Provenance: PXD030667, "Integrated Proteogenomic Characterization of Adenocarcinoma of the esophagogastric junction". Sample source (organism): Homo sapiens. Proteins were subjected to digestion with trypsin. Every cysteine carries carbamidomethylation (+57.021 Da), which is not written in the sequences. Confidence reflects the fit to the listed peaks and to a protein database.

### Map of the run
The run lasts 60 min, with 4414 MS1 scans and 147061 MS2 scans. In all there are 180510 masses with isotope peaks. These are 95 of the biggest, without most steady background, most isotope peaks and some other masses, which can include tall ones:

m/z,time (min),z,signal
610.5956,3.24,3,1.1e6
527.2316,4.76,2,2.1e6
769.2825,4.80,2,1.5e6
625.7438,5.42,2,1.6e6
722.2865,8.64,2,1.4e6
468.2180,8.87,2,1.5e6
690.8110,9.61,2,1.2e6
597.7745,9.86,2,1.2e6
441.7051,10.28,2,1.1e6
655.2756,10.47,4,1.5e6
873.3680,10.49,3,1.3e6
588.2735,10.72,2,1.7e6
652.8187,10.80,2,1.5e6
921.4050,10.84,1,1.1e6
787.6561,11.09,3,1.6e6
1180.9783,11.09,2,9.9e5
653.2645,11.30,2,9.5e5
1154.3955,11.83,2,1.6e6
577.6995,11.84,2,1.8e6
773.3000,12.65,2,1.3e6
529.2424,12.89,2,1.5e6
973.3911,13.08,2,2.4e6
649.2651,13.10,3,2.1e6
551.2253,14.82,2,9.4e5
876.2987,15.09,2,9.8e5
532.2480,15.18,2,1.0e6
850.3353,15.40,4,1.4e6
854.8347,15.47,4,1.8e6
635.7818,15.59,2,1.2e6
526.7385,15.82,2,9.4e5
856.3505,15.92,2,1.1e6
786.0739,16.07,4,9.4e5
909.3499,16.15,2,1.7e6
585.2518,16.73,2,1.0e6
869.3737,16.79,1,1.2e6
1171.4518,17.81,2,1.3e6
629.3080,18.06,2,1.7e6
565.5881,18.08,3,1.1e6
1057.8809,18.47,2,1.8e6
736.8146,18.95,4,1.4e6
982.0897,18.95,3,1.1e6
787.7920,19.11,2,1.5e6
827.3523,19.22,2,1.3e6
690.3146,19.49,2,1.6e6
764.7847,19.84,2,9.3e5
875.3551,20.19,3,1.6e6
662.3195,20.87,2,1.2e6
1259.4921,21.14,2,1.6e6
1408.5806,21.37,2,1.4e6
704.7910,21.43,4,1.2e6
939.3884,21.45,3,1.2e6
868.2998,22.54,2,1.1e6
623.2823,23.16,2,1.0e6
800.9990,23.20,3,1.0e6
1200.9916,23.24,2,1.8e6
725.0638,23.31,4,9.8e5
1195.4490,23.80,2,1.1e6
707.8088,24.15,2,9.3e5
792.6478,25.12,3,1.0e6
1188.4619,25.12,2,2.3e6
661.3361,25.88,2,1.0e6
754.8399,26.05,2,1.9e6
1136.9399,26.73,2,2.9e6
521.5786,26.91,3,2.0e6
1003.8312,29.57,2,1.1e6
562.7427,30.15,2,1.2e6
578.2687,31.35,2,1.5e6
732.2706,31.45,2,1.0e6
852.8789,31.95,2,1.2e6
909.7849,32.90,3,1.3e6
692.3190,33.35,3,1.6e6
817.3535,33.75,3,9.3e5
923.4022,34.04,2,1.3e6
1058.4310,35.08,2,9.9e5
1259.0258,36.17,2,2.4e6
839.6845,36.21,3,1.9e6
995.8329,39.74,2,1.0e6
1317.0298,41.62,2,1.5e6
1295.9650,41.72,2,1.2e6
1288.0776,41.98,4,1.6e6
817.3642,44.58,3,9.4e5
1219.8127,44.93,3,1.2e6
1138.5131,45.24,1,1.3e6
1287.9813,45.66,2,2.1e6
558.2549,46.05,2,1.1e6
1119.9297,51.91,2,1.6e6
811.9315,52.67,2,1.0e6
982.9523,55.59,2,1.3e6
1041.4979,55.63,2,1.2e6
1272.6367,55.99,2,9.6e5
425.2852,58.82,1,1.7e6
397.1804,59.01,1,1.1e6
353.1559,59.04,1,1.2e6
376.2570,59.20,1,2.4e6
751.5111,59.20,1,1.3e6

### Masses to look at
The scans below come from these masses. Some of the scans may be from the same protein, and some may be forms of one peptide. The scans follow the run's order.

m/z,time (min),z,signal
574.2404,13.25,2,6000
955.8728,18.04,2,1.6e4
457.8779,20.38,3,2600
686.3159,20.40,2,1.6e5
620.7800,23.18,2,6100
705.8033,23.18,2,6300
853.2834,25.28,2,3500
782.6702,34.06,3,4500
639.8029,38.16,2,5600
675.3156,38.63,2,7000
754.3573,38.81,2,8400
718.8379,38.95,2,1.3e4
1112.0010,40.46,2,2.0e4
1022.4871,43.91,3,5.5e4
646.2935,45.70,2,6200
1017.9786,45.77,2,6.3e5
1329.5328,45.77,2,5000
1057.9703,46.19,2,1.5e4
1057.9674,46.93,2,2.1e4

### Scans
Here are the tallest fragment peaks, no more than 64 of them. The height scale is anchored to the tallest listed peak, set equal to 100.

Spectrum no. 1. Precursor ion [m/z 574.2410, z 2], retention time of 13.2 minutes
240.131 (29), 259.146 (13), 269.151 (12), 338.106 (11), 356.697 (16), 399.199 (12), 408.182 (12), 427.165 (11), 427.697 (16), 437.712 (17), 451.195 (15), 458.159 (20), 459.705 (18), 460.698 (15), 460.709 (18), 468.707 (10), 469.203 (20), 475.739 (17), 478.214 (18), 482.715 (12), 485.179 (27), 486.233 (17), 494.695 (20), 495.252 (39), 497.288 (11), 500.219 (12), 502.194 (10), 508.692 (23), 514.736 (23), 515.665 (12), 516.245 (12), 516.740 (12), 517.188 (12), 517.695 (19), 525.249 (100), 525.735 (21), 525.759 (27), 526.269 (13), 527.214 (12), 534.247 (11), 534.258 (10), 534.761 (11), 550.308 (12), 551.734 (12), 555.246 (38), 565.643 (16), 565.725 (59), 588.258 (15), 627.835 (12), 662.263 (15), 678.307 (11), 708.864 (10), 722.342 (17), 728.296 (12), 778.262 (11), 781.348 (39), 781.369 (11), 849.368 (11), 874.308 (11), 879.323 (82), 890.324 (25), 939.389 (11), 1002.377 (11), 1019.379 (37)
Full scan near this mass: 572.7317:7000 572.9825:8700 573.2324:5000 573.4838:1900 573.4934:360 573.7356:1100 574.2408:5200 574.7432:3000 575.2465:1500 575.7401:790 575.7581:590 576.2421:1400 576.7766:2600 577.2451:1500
Assignment: KENNS[+79.9663]PEHL
Confidence in the match: 99%
Interpreted peaks: parent-98(2+) (525.249), b7 (879.323), parent-17(2+) (565.725), b7-98 (781.348), y4 (495.252), b5-98 (555.246), y8 (1019.379), b2-18 (240.131), y7 (890.324), b8(2+) (508.692), b4-17 (469.203), b8-98(2+) (459.705), b4 (486.233), y5 (662.263)

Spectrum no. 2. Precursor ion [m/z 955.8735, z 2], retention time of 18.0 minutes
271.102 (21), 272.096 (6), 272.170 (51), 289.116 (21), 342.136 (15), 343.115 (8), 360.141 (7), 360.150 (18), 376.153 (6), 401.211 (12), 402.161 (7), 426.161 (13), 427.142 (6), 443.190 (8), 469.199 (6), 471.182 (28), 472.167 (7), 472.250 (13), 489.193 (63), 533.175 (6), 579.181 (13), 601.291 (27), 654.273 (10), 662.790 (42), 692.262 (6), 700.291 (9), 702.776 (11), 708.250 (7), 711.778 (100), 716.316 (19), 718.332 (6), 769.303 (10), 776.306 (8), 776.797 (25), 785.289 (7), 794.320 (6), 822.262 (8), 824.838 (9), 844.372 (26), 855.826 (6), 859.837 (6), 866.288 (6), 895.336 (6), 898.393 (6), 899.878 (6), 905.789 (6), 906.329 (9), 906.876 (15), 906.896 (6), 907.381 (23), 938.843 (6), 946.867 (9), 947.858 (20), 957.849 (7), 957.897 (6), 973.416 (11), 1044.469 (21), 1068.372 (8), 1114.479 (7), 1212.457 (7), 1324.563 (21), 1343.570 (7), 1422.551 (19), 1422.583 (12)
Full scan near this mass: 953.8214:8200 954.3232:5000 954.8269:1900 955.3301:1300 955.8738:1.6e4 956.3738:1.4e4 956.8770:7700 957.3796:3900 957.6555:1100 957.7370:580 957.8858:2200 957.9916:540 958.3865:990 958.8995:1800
Assignment: SNSAEPNS[+79.9663]AEQDEAEPR
Confidence in the match: 99%
Interpreted peaks: y12(2+) (711.778), b5 (489.193), y2 (272.170), y12-98(2+) (662.790), b5-18 (471.182), y5 (601.291), y7 (844.372), parent-98(2+) isotope (907.381), b3-18 (271.102), y12-98 (1324.563), b3 (289.116), y9 (1044.469), y12 (1422.551), y6 (716.316), b4 (360.150), b4-18 (342.136), parent-98(2+) (906.876), PNS[+79.9663]AE internal (579.181), y4 (472.250), y3 (401.211), y8 (973.416), y12-18(2+) (702.776), b8-98 (769.303), parent-18(2+) (946.867), b7 (700.291), y13(2+) (776.306), NSAE internal (402.161), b5-17 (472.167), b12-98 (1212.457)

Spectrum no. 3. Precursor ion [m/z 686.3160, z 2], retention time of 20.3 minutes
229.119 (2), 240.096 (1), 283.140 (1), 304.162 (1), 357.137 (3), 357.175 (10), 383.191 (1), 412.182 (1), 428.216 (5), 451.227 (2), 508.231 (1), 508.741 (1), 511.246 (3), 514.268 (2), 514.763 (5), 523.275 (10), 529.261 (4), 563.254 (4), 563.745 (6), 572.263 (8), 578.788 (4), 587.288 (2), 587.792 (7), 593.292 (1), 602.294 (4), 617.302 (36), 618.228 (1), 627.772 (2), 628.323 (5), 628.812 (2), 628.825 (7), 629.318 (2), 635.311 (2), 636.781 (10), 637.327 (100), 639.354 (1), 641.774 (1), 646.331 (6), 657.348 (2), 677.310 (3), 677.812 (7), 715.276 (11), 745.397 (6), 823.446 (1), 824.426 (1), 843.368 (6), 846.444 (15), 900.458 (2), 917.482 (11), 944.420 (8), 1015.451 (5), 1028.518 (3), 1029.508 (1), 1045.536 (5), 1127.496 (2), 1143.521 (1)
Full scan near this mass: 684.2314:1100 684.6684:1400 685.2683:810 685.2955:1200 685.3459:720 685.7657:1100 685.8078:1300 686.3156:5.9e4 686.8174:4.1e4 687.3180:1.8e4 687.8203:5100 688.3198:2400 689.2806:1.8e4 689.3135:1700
Assignment: VEQATKPS[+79.9663]FER
Confidence in the match: 99%
Interpreted peaks: parent-98(2+) (637.327), y5-98 (617.302), y7-98 (846.444), y8-98 (917.482), y5 (715.276), y9-98(2+) (523.275), b3 (357.175), y10(2+) (636.781), y9(2+) (572.263), y7 (944.420), y10-98(2+) (587.792), parent-17(2+) (677.812), y9-17(2+) (563.745), y6-98 (745.397), y6 (843.368), y9-98 (1045.536), b4 (428.216), y8 (1015.451), b5 (529.261), y9-18(2+) (563.254), b5-18 (511.246), parent-18(2+) (677.310), y10-18(2+) (627.772), y3 (451.227), b6 (657.348), b2 (229.119), b8-98 (823.446), y4 (618.228), b6-18 (639.354), y8(2+) (508.231), y2 (304.162), y9 (1143.521)

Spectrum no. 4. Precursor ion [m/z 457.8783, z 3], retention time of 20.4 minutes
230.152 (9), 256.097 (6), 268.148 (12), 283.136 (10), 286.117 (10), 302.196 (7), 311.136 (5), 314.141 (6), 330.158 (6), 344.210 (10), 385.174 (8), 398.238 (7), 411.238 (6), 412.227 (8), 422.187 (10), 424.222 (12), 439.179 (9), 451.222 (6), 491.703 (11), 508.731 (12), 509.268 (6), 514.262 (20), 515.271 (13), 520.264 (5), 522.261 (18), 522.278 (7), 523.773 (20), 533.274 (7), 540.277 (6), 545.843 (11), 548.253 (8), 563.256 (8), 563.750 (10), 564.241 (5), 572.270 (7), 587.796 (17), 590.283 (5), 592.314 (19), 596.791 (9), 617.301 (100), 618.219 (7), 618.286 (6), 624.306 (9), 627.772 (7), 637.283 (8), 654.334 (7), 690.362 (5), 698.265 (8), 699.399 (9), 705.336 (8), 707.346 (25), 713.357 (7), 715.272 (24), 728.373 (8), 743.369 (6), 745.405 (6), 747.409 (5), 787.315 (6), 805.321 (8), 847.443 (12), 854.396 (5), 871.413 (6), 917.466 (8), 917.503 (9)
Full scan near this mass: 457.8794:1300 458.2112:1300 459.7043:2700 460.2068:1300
Same neutral mass as scan 3, in a different charge state and at about the same time. The peaks in common include scan 3's y3, y4 and y5.
Assignment: VEQATKPS[+79.9663]FER
Confidence in the match: 99%
Interpreted peaks: y5-98 (617.301), y5 (715.272), y10-98(2+) (587.796), y9-17(2+) (563.750), y6(2+) (422.187), y9-18(2+) (563.256), y8-98 (917.466), ATKP internal (398.238), y10-18(2+) (627.772), y4 (618.219), y3 (451.222)

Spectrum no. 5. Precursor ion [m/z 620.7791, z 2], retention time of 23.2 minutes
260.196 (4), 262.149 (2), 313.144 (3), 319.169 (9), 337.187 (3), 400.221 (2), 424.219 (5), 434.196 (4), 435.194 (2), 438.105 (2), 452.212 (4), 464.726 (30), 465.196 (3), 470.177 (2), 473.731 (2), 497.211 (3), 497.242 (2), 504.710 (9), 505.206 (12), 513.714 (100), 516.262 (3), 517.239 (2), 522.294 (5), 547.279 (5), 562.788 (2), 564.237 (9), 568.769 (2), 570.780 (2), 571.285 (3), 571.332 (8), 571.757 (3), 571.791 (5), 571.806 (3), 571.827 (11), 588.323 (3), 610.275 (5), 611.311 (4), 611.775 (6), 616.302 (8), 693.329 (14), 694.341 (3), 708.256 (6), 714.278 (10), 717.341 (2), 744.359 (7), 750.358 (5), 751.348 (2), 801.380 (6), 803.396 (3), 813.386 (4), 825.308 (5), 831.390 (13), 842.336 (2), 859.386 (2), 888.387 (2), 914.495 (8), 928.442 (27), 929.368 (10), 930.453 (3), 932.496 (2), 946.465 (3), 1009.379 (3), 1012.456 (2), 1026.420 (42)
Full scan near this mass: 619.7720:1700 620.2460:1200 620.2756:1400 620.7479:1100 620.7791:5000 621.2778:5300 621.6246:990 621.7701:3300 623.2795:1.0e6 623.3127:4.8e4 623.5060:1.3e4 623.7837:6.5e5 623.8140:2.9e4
Assignment: LTPSQS[+79.9663]LDGSR
Confidence in the match: 99%
Interpreted peaks: y9(2+) (513.714), y9 (1026.420), y9-98(2+) (464.726), y9-98 (928.442), y8-98 (831.390), y9-17(2+) (505.206), y8 (929.368), y6 (714.278), y10(2+) (564.237), y3 (319.169), y9-18(2+) (504.710), y6-98 (616.302), y7-98 (744.359), PSQS[+79.9663]LD internal (708.256), parent-18(2+) (611.775), y5 (547.279), y7-17 (825.308), parent-98(2+) (571.791), y4 (434.196), y2 (262.149), y7 (842.336)

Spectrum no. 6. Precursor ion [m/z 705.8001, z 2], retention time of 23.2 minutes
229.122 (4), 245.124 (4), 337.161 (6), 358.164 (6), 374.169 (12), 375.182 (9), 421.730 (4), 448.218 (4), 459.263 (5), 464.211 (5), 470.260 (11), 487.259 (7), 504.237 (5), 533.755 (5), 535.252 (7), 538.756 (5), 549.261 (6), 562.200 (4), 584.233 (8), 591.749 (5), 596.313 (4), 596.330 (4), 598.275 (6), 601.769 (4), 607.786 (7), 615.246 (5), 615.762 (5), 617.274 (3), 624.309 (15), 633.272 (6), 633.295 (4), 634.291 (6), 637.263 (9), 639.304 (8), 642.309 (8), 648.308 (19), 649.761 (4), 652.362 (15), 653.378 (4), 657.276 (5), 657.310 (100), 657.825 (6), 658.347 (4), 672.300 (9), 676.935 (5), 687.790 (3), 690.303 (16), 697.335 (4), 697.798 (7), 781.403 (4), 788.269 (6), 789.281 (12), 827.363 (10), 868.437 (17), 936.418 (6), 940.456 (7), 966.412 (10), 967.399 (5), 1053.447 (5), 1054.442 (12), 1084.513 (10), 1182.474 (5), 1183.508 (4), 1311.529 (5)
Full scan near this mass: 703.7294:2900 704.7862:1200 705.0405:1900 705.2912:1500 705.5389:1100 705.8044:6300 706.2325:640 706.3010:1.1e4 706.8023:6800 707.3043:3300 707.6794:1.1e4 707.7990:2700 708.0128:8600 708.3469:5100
Assignment: VEESSEIS[+79.9663]PEPK
Confidence in the match: 99%
Interpreted peaks: y8-98 (868.437), y6-98 (652.362), y4 (470.260), y10-98 (1084.513), y8 (966.412), y5 (637.263), b3 (358.164), y10 (1182.474), y10(2+) (591.749), y11 (1311.529), y9 (1053.447), b2 (229.122), y7-98 (781.403)

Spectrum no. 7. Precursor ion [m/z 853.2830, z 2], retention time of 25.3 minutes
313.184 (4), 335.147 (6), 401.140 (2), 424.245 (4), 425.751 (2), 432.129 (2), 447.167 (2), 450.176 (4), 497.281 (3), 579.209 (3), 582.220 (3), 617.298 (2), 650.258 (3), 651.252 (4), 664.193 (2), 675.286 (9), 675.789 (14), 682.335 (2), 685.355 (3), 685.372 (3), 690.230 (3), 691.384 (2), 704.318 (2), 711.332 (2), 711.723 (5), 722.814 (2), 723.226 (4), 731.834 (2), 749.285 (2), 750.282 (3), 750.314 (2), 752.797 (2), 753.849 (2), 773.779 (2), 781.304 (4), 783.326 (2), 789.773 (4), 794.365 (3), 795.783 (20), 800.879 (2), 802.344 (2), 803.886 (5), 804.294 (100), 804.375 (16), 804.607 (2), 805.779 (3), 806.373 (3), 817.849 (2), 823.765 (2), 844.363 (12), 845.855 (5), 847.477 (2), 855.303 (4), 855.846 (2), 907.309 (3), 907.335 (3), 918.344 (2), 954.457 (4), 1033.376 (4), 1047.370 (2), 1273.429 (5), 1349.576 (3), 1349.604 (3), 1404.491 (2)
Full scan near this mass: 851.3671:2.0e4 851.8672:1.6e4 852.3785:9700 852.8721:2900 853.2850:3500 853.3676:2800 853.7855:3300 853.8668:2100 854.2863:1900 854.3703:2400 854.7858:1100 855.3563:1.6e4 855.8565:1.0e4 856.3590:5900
Assignment: [+42.0106]-S[+79.9663]NGYEDHMAEDCR
Confidence in the match: 99%
Interpreted peaks: parent-98(2+) (804.294), y2 (335.147), b11-98 (1273.429), y3 (450.176), y6 (781.304), y8 (1033.376), y4 (579.209), y5 (650.258), b6-98 (690.230), y7 (918.344)

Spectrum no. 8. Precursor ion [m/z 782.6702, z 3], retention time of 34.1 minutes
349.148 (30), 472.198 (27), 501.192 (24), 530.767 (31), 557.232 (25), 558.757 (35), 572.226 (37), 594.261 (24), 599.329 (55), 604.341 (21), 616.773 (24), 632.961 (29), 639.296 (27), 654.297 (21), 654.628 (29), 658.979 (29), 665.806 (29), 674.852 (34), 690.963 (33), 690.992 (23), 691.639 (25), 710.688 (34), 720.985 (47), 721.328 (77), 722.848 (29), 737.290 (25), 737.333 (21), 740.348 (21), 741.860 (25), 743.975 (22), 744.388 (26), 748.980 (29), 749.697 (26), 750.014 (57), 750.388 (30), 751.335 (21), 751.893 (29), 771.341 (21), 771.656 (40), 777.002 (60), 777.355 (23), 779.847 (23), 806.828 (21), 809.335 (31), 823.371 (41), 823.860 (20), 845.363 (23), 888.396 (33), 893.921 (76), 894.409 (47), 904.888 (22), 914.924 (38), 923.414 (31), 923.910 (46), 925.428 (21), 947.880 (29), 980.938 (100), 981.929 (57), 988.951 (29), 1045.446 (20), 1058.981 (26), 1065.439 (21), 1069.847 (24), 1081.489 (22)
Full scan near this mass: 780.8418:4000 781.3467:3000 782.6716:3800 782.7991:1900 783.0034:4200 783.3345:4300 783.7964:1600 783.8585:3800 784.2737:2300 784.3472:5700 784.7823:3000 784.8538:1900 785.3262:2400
Assignment: GEAQDAESDLVDGRHS[+79.9663]PPMVR
Confidence in the match: 75%
Interpreted peaks: y17(2+) (980.938), parent-17(3+) (777.002), parent-98(3+) (750.014), y5 (599.329), y16(2+) isotope (923.910), y14(2+) (823.371), b6 (572.226), y9(2+) (558.757), y16(2+) (923.414), y11(2+) (665.806), b5 (501.192), y13(2+) (779.847), y13-17(2+) (771.341)

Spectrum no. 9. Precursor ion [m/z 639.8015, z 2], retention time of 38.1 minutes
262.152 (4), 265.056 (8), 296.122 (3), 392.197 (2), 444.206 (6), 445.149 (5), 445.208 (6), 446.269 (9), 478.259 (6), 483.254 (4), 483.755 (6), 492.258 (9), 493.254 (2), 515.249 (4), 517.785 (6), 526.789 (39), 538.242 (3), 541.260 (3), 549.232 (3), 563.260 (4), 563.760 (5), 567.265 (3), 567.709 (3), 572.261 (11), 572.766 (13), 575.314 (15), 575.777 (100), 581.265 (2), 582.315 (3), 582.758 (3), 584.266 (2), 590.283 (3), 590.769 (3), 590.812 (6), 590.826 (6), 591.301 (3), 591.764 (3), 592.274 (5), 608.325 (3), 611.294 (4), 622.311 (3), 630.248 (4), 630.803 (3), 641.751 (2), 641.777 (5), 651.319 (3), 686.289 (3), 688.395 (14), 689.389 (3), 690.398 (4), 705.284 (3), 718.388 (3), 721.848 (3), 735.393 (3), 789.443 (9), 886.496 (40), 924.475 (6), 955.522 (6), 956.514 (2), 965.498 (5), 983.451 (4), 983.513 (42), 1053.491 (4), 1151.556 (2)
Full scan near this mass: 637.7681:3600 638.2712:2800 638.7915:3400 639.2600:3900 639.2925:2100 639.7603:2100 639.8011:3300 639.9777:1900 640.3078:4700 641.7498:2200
Assignment: GAPS[+79.9663]PTLELASR
Confidence in the match: 99%
Interpreted peaks: y10(2+) (575.777), y8 (886.496), y10-98(2+) (526.789), y5 (575.314), y6 (688.395), y4 (446.269), y7 (789.443), PS[+79.9663] internal (265.056), y9-98(2+) (478.259), y9-98 (955.522), y9 (1053.491), y11(2+) (611.294), y2 (262.152), PS[+79.9663]PTLE internal (705.284), b7-18 (686.289), parent-18(2+) (630.803), y10-17(2+) (567.265)

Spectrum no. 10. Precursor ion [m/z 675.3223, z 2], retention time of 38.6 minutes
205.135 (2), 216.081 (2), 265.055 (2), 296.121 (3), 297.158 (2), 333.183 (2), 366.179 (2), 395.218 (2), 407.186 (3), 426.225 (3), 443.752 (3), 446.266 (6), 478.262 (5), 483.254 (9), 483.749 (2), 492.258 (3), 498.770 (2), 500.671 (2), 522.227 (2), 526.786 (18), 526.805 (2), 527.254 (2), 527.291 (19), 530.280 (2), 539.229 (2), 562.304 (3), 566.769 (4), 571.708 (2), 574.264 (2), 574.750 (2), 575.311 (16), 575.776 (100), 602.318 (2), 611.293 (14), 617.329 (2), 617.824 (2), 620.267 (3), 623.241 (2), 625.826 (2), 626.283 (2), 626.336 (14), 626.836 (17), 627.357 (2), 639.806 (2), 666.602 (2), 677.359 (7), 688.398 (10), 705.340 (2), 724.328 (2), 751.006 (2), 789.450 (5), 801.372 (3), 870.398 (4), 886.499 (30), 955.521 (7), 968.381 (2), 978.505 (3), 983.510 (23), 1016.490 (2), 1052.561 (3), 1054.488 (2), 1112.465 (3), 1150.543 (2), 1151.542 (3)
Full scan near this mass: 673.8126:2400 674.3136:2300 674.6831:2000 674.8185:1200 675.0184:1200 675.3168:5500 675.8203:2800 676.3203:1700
Against scan 9, the neutral mass is about 71.04 Da heavier. The peaks in common include scan 9's y4, y5, y6, y7, y8, y10(2+) and y11(2+).
Assignment: AGAPS[+79.9663]PTLELASR
Confidence in the match: 99%
Interpreted peaks: y10(2+) (575.776), y8 (886.499), y10-98(2+) isotope (527.291), y10-98(2+) (526.786), parent-98(2+) isotope (626.836), y5 (575.311), parent-98(2+) (626.336), y11(2+) (611.293), y6 (688.398), b8-98 (677.359), y9-98 (955.521), y4 (446.266), y9-98(2+) (478.262), y7 (789.450), y10-18(2+) (566.769), y10 isotope (1151.542), y10-98 (1052.561), y11-98(2+) (562.304), y8(2+) (443.752), y10 (1150.543), y12(2+) (639.806), y3 (333.183), b5-98 (366.179), b4 (297.158), y9(2+) (527.254)

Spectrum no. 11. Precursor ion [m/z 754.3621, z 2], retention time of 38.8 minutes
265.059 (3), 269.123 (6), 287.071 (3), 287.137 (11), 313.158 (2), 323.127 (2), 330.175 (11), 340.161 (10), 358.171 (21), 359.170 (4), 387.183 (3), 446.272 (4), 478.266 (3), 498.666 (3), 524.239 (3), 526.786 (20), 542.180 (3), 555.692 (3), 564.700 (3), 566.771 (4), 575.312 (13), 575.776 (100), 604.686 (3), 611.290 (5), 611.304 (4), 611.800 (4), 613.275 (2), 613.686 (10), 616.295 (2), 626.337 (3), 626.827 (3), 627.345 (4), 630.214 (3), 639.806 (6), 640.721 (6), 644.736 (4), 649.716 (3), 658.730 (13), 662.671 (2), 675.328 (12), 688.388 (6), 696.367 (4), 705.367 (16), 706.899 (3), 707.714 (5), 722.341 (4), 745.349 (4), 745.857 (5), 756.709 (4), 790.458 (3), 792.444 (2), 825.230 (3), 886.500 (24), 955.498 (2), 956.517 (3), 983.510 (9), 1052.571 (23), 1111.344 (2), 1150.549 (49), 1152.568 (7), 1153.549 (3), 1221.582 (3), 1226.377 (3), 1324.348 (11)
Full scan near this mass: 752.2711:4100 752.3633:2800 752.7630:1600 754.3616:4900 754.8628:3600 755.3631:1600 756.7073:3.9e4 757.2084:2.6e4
Relative to scan 10, this peptide measures about 158.08 Da heavier. Shared peaks include that scan's y4, y5, y6, y8, y10, y10(2+), y11(2+) and y12(2+).
Assignment: ASAGAPS[+79.9663]PTLELASR
Confidence in the match: 99%
Interpreted peaks: y10(2+) (575.776), y10 (1150.549), y8 (886.500), y10-98 (1052.571), b5 (358.171), y10-98(2+) (526.786), parent-98(2+) (705.367), y5 (575.312), y13(2+) (675.328), a5 (330.175), b4 (287.137), b5-18 (340.161), y6 (688.388), y12(2+) (639.806), b4-18 (269.123), parent-17(2+) (745.857), parent-18(2+) (745.349), y4 (446.272), y10-18(2+) (566.771), b9-98 (722.341), y11(2+) isotope (611.800), y11(2+) (611.304), y9-98(2+) (478.266), b7-98 (524.239), y13-98(2+) (626.337), y11 (1221.582), PS[+79.9663] internal (265.059)

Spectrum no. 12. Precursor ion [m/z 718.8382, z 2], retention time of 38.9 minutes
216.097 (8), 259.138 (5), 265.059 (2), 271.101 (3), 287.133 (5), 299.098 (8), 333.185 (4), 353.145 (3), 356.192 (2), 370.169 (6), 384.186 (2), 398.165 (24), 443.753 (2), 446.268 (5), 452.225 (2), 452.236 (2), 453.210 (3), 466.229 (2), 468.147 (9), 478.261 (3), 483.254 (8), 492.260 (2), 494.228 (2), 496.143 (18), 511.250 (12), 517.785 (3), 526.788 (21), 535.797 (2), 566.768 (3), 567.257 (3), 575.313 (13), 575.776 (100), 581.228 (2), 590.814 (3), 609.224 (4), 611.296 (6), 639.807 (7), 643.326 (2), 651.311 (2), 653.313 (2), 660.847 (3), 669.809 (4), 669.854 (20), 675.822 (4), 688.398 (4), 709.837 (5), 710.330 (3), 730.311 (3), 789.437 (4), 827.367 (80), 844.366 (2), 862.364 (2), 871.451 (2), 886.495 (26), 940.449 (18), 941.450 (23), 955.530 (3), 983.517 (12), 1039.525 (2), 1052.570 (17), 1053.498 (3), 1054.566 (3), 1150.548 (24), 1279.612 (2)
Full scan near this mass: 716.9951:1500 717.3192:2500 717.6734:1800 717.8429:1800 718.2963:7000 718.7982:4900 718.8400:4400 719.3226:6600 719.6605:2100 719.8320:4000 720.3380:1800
Against scan 11, the neutral mass is about 71.05 Da lighter. Shared peaks include that scan's y4, y5, y6, y8, y10, y10(2+), y11(2+) and y12(2+).
Assignment: SAGAPS[+79.9663]PTLELASR
Confidence in the match: 99%
Interpreted peaks: y10(2+) (575.776), y8 (886.495), y10 (1150.548), y10-98(2+) (526.788), parent-98(2+) (669.854), y10-98 (1052.570), y5 (575.313), b3 (216.097), y12(2+) (639.807), y11(2+) (611.296), a4 (259.138), y4 (446.268), b4 (287.133), parent-18(2+) (709.837), y7 (789.437), y3 (333.185), y6 (688.398), y10-18(2+) (566.768), y9-98(2+) (478.261), y9-98 (955.530), b6-98 (453.210), y12-98(2+) (590.814), parent-17(2+) (710.330), y10-17(2+) (567.257), y9 (1053.498), PS[+79.9663] internal (265.059), b9-18 (844.366), y8(2+) (443.753), b5 (384.186), b9 (862.364), a5 (356.192), b8-98 (651.311)

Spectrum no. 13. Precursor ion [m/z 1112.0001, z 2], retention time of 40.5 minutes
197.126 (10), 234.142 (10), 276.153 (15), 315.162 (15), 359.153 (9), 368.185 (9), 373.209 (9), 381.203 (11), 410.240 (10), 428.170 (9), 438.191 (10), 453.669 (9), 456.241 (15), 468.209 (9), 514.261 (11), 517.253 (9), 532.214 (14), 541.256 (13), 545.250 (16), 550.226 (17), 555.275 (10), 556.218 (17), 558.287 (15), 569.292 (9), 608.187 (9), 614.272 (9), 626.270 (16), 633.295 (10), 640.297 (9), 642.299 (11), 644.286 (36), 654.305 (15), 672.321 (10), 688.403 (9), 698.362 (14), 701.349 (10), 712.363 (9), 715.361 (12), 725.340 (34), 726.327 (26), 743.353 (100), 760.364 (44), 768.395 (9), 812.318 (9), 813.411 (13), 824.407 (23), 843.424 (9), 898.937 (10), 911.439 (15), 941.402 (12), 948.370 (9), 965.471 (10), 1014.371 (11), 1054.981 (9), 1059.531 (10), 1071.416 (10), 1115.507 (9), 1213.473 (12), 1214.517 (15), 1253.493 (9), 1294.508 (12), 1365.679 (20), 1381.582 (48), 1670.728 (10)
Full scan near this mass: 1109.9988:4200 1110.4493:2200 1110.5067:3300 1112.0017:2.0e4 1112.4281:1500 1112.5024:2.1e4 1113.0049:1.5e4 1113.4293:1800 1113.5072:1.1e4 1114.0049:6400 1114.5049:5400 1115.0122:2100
Assignment: ASEIDQVVPAAQSS[+79.9663]PINCEK
Confidence in the match: 75%
Also possible: ASEIDQVVPAAQS[+79.9663]SPINCEK (confidence 15%)
Interpreted peaks, assuming the first: b7 (743.353), y12 (1381.582), y6 (760.364), b6 (644.286), b7-18 (725.340), b7-17 (726.327), b8-18 (824.407), y4 (550.226), b6-18 (626.270), IDQV internal (456.241), y2 (276.153), y4-18 (532.214), y10 (1213.473), a7 (715.361), y12-98(2+) (642.299), VP internal (197.126), y10-98 (1115.507)

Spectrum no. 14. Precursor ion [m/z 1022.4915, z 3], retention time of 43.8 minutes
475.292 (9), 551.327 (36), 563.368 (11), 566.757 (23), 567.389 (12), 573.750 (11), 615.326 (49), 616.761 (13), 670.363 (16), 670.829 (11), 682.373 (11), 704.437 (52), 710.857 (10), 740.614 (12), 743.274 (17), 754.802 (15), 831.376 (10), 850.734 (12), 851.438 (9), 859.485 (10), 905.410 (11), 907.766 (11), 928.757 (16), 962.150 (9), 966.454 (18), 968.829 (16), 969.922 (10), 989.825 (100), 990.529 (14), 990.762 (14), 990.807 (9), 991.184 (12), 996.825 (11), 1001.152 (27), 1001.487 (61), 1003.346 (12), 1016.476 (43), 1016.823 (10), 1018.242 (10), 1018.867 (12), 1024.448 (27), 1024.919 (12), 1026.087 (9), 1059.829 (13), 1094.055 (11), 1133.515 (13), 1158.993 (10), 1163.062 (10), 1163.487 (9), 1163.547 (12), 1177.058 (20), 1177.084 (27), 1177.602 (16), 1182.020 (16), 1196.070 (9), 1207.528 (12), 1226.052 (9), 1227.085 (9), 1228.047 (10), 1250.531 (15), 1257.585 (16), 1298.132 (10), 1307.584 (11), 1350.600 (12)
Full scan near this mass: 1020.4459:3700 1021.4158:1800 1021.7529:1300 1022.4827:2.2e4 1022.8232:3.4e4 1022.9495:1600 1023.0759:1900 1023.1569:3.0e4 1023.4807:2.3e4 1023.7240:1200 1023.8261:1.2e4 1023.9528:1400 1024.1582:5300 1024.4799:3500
Assignment: LGIAVIHGEAQDAESDLVDGRHS[+79.9663]PPM[+15.9949]VR
Confidence in the match: 55%
Interpreted peaks: parent-98(3+) (989.825), parent-64(3+) isotope (1001.487), b7 (704.437), y5 (615.326), parent-18(3+) (1016.476), y5-64 (551.327), b23-98(2+) (1177.084), parent-64(3+) (1001.152), y9(2+) (566.757), y23-98(2+) (1257.585), b6 (567.389), y14(2+) (831.376), parent-17(3+) (1016.823), b17-18(2+) (851.438), b23(2+) (1226.052)

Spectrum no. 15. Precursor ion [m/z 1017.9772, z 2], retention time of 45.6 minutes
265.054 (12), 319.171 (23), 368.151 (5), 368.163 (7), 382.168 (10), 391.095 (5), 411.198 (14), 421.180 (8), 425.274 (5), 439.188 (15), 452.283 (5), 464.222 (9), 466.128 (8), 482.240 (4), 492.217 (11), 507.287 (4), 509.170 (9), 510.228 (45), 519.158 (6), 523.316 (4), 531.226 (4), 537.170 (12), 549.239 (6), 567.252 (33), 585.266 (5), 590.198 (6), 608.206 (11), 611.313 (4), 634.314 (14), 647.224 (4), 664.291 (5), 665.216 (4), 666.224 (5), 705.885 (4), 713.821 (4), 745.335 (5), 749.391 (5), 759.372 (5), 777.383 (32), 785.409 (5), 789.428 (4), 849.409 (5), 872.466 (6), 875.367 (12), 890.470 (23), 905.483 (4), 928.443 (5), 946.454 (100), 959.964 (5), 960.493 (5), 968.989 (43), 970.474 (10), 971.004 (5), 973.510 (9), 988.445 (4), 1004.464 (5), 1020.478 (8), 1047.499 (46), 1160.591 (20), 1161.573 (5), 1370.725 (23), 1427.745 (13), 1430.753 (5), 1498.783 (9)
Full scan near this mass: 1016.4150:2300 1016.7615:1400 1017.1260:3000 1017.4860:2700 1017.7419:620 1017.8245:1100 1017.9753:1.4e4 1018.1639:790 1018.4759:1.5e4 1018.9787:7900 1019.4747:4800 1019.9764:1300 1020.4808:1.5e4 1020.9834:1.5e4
Assignment: S[+79.9663]PSGGAAGPLLTPSQSLDGSR
Confidence in the match: 95%
Interpreted peaks: y9 (946.454), y10 (1047.499), b7-98 (510.228), parent-98(2+) (968.989), b8-98 (567.252), b10-98 (777.383), y3 (319.171), y13 (1370.725), b11-98 (890.470), y11 (1160.591), b6-98 (439.188), y6 (634.314), y14 (1427.745), b10 (875.367), b6 (537.170), b2 (265.054), b7 (608.206), a6 (509.170), y15 (1498.783), b5 (466.128), b7-18 (590.198), b6-18 (519.158), y8 (849.409), y7-17 (745.335), y16(2+) (785.409), y9-18 (928.443), b4-18 (391.095), b5-98 (368.151), PLLT internal (425.274), b11 (988.445), b8 (665.216), b8-18 (647.224)

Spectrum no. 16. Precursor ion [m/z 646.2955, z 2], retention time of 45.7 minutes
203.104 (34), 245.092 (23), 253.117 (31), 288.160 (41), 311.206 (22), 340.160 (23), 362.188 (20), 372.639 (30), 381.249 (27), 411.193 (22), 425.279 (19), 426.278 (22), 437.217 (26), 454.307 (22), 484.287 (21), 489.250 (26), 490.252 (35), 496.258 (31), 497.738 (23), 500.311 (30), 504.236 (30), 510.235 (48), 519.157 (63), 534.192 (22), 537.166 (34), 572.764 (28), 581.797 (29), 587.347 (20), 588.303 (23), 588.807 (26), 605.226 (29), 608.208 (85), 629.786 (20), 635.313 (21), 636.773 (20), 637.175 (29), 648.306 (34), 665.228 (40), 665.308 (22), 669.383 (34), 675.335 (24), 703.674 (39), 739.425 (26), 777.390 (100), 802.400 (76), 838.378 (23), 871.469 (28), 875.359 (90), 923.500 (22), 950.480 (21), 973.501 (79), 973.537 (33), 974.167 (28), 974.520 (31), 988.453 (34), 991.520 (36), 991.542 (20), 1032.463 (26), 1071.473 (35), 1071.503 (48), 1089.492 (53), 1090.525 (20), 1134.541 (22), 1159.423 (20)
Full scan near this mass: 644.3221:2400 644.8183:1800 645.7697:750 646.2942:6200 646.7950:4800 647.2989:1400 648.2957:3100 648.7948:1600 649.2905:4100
Against scan 15, this peptide measures about 743.36 Da lighter. Shared peaks include that scan's b6, b7, b8, b10 and b11.
Assignment: S[+79.9663]PSGGAAGPLLTPS
Confidence in the match: 80%
Also possible: SPS[+79.9663]GGAAGPLLTPS (confidence 5%)
Interpreted peaks, assuming the first: b10-98 (777.390), b10 (875.359), b7 (608.208), b6-18 (519.157), b12 (1089.492), b7-98 (510.235), b8 (665.228), b12-98 (991.520), b12-18 (1071.473), b6 (537.166), y2 (203.104), b11 (988.453), GPLL internal (381.249)

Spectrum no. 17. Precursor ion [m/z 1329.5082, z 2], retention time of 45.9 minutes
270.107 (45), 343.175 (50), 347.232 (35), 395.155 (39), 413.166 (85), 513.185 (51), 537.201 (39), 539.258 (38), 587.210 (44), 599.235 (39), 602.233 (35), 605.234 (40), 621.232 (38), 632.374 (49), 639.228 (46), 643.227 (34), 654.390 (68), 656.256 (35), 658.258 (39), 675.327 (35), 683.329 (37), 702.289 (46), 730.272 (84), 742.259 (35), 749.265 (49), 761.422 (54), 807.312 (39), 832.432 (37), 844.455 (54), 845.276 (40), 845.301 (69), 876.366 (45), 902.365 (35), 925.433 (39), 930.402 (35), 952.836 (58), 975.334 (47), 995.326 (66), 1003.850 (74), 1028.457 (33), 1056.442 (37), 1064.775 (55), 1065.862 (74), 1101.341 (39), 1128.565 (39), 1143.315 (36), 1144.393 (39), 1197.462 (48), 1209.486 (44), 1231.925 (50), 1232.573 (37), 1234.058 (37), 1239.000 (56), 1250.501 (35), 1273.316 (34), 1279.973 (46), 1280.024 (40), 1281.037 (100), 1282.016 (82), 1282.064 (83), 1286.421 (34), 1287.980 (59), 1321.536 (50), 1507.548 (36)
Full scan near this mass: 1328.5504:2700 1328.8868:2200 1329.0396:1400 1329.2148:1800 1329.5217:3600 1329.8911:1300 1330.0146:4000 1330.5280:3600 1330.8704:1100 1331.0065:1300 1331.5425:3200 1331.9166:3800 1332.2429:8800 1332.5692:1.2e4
Assignment: DGYGGSRDSYSSSRSDLYS[+79.9663]SCDR with an M+1 precursor
Confidence in the match: 20%
Also possible: DGYGGSRDSYSSSRS[+79.9663]DLYSSCDR with an M+1 precursor (confidence 10%); DGYGGSRDSYS[+79.9663]SSRSDLYSSCDR with an M+1 precursor (confidence 5%); DGYGGSRDS[+79.9663]YSSSRSDLYSSCDR with an M+1 precursor (confidence 5%)
Interpreted peaks, assuming the first: y15-98(2+) (876.366), parent-98(2+) (1280.024), b6 (537.201)

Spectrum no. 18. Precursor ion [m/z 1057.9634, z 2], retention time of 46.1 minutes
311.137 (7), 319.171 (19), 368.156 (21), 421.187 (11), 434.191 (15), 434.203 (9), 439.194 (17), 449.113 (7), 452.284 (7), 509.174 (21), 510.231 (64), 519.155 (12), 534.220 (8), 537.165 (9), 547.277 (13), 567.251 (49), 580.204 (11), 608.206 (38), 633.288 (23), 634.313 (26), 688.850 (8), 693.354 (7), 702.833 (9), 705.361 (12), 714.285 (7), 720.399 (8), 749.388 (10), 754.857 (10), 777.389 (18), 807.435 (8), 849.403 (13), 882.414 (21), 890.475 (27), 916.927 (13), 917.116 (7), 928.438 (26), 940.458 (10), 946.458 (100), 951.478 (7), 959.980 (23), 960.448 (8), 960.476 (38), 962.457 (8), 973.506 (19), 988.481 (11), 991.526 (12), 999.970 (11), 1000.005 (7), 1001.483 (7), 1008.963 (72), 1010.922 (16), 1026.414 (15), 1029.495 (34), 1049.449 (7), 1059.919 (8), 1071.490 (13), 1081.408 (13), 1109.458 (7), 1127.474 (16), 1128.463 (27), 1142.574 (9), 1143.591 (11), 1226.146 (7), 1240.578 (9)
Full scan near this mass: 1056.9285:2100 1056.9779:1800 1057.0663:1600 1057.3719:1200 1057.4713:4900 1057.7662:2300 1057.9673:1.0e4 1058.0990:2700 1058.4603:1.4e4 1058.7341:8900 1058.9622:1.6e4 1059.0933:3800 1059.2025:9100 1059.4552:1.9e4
Against scan 15, this peptide measures about 79.97 Da heavier. Shared peaks include that scan's b6, b7, y3, y6, y8 and y9. Shifted by that mass: that scan's y10 to 1127.474, y11 to 1240.578.
Assignment: SPS[+79.9663]GGAAGPLLT[+79.9663]PSQSLDGSR
Confidence in the match: 55%
Also possible: S[+79.9663]PSGGAAGPLLT[+79.9663]PSQSLDGSR (confidence 45%)
Interpreted peaks, assuming the first: y9 (946.458), parent-98(2+) (1008.963), b7-98 (510.231), b8-98 (567.251), b7 (608.206), y10-98 (1029.495), b11-98 (890.475), y6 (634.313), y9-18 (928.438), a6 (509.174), b5-98 (368.156), y18(2+) (882.414), y3 (319.171), b10-98 (777.389), b6-98 (439.194), y10 (1127.474), y8 (849.403), b12-98 (1071.490), y5 (547.277), y19-98(2+) (916.927), b6-18 (519.155), y14-98(2+) (705.361), y11-98 (1142.574), b6 (537.165), y4 (434.203), y11 (1240.578), parent-17(2+) (1049.449), y10-18 (1109.458), b4-98 (311.137)

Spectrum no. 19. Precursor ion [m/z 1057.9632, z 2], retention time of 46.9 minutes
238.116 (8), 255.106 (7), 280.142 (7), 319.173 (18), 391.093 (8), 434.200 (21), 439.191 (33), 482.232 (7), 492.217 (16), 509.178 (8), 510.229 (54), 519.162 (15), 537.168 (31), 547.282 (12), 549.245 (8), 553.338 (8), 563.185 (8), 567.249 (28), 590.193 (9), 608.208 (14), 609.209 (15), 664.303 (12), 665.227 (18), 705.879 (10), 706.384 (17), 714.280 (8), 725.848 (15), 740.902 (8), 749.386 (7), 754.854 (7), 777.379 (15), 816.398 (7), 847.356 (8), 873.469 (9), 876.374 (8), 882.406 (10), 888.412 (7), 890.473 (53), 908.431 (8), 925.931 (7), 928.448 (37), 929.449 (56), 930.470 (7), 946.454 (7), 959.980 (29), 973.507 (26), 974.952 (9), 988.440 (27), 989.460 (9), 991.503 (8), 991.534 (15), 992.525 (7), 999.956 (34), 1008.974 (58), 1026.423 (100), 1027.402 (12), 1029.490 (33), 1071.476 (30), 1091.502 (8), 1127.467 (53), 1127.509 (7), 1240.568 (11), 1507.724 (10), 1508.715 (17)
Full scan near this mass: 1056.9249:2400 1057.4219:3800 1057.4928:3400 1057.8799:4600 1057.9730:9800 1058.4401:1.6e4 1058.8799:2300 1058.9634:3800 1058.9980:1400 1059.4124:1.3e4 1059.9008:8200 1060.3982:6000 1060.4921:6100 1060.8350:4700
Compared with scan 15, this peptide measures about 79.97 Da heavier. Shared peaks include that scan's b6, b7, b8, b11 and y3. Moved by the same mass: scan 15's y6 to 714.280, y9 to 1026.423, y10 to 1127.467, y11 to 1240.568, y14 to 1507.724.
Assignment: S[+79.9663]PSGGAAGPLLTPSQS[+79.9663]LDGSR
Confidence in the match: 90%
Also possible: S[+79.9663]PSGGAAGPLLTPS[+79.9663]QSLDGSR (confidence 5%)
Interpreted peaks, assuming the first: y9 (1026.423), parent-98(2+) (1008.974), b7-98 (510.229), b11-98 (890.473), y10 (1127.467), y9-98 (928.448), b6-98 (439.191), y10-98 (1029.490), b6 (537.168), b12-18 (1071.476), b8-98 (567.249), b11 (988.440), y4 (434.200), y3 (319.173), b8 (665.227), y14 isotope (1508.715), b10-98 (777.379), b6-18 (519.162), y13(2+) (725.848), b12-98 (991.534), b7 (608.208), b9-98 (664.303), y5 (547.282), y11 (1240.568), y18(2+) (882.406), y14 (1507.724), b7-18 (590.193), a6 (509.178), y15-98(2+) (740.902), y6 (714.280), y16-18(2+) (816.398), y19(2+) (925.931)

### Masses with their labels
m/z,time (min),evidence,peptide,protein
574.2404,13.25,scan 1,KENNS[+79.9663]PEHL,BRCA1
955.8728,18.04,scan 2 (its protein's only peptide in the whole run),SNSAEPNS[+79.9663]AEQDEAEPR,OLFML2A (rests on one peptide)
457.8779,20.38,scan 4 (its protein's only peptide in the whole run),VEQATKPS[+79.9663]FER,RBMXL1 (rests on one peptide)
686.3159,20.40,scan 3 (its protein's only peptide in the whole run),VEQATKPS[+79.9663]FER,RBMXL1 (rests on one peptide)
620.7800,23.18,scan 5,LTPSQS[+79.9663]LDGSR,KCTD12
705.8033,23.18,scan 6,VEESSEIS[+79.9663]PEPK,USP1
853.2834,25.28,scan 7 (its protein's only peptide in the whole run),[+42.0106]-S[+79.9663]NGYEDHMAEDCR,ELAVL1 (rests on one peptide)
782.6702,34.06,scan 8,GEAQDAESDLVDGRHS[+79.9663]PPMVR (uncertain),"PRPSAP2, if the peptide is right"
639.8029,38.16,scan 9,GAPS[+79.9663]PTLELASR,KCTD12
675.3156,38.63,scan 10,AGAPS[+79.9663]PTLELASR,KCTD12
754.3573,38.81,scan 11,ASAGAPS[+79.9663]PTLELASR,KCTD12
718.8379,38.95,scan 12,SAGAPS[+79.9663]PTLELASR,KCTD12
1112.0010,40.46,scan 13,ASEIDQVVPAAQSS[+79.9663]PINCEK (site uncertain),USP1
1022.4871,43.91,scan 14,LGIAVIHGEAQDAESDLVDGRHS[+79.9663]PPM[+15.9949]VR (uncertain),"PRPSAP2, if the peptide is right"
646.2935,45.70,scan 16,S[+79.9663]PSGGAAGPLLTPS (site uncertain),KCTD12
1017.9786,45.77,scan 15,S[+79.9663]PSGGAAGPLLTPSQSLDGSR,KCTD12
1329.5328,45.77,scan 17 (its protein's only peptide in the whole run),DGYGGSRDSYSSSRSDLYS[+79.9663]SCDR with an M+1 precursor (only a guess),"RBMXL1, if the peptide is right (rests on one peptide)"
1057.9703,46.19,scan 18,SPS[+79.9663]GGAAGPLLT[+79.9663]PSQSLDGSR (site uncertain),KCTD12
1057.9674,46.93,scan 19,S[+79.9663]PSGGAAGPLLTPSQS[+79.9663]LDGSR (site uncertain),KCTD12

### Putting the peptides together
- Scans 5, 9, 10, 11, 12, 15, 16, 18 and 19: 7 peptides of BTB/POZ domain-containing protein KCTD12 (KCTD12, Q96CX2). These scans cover residues 170-205 of its 325 residues.
- Scans 6 and 13: 2 peptides of Ubiquitin carboxyl-terminal hydrolase 1 (USP1, O94782). These scans cover residues 54-73 and 468-479 of its 785 residues.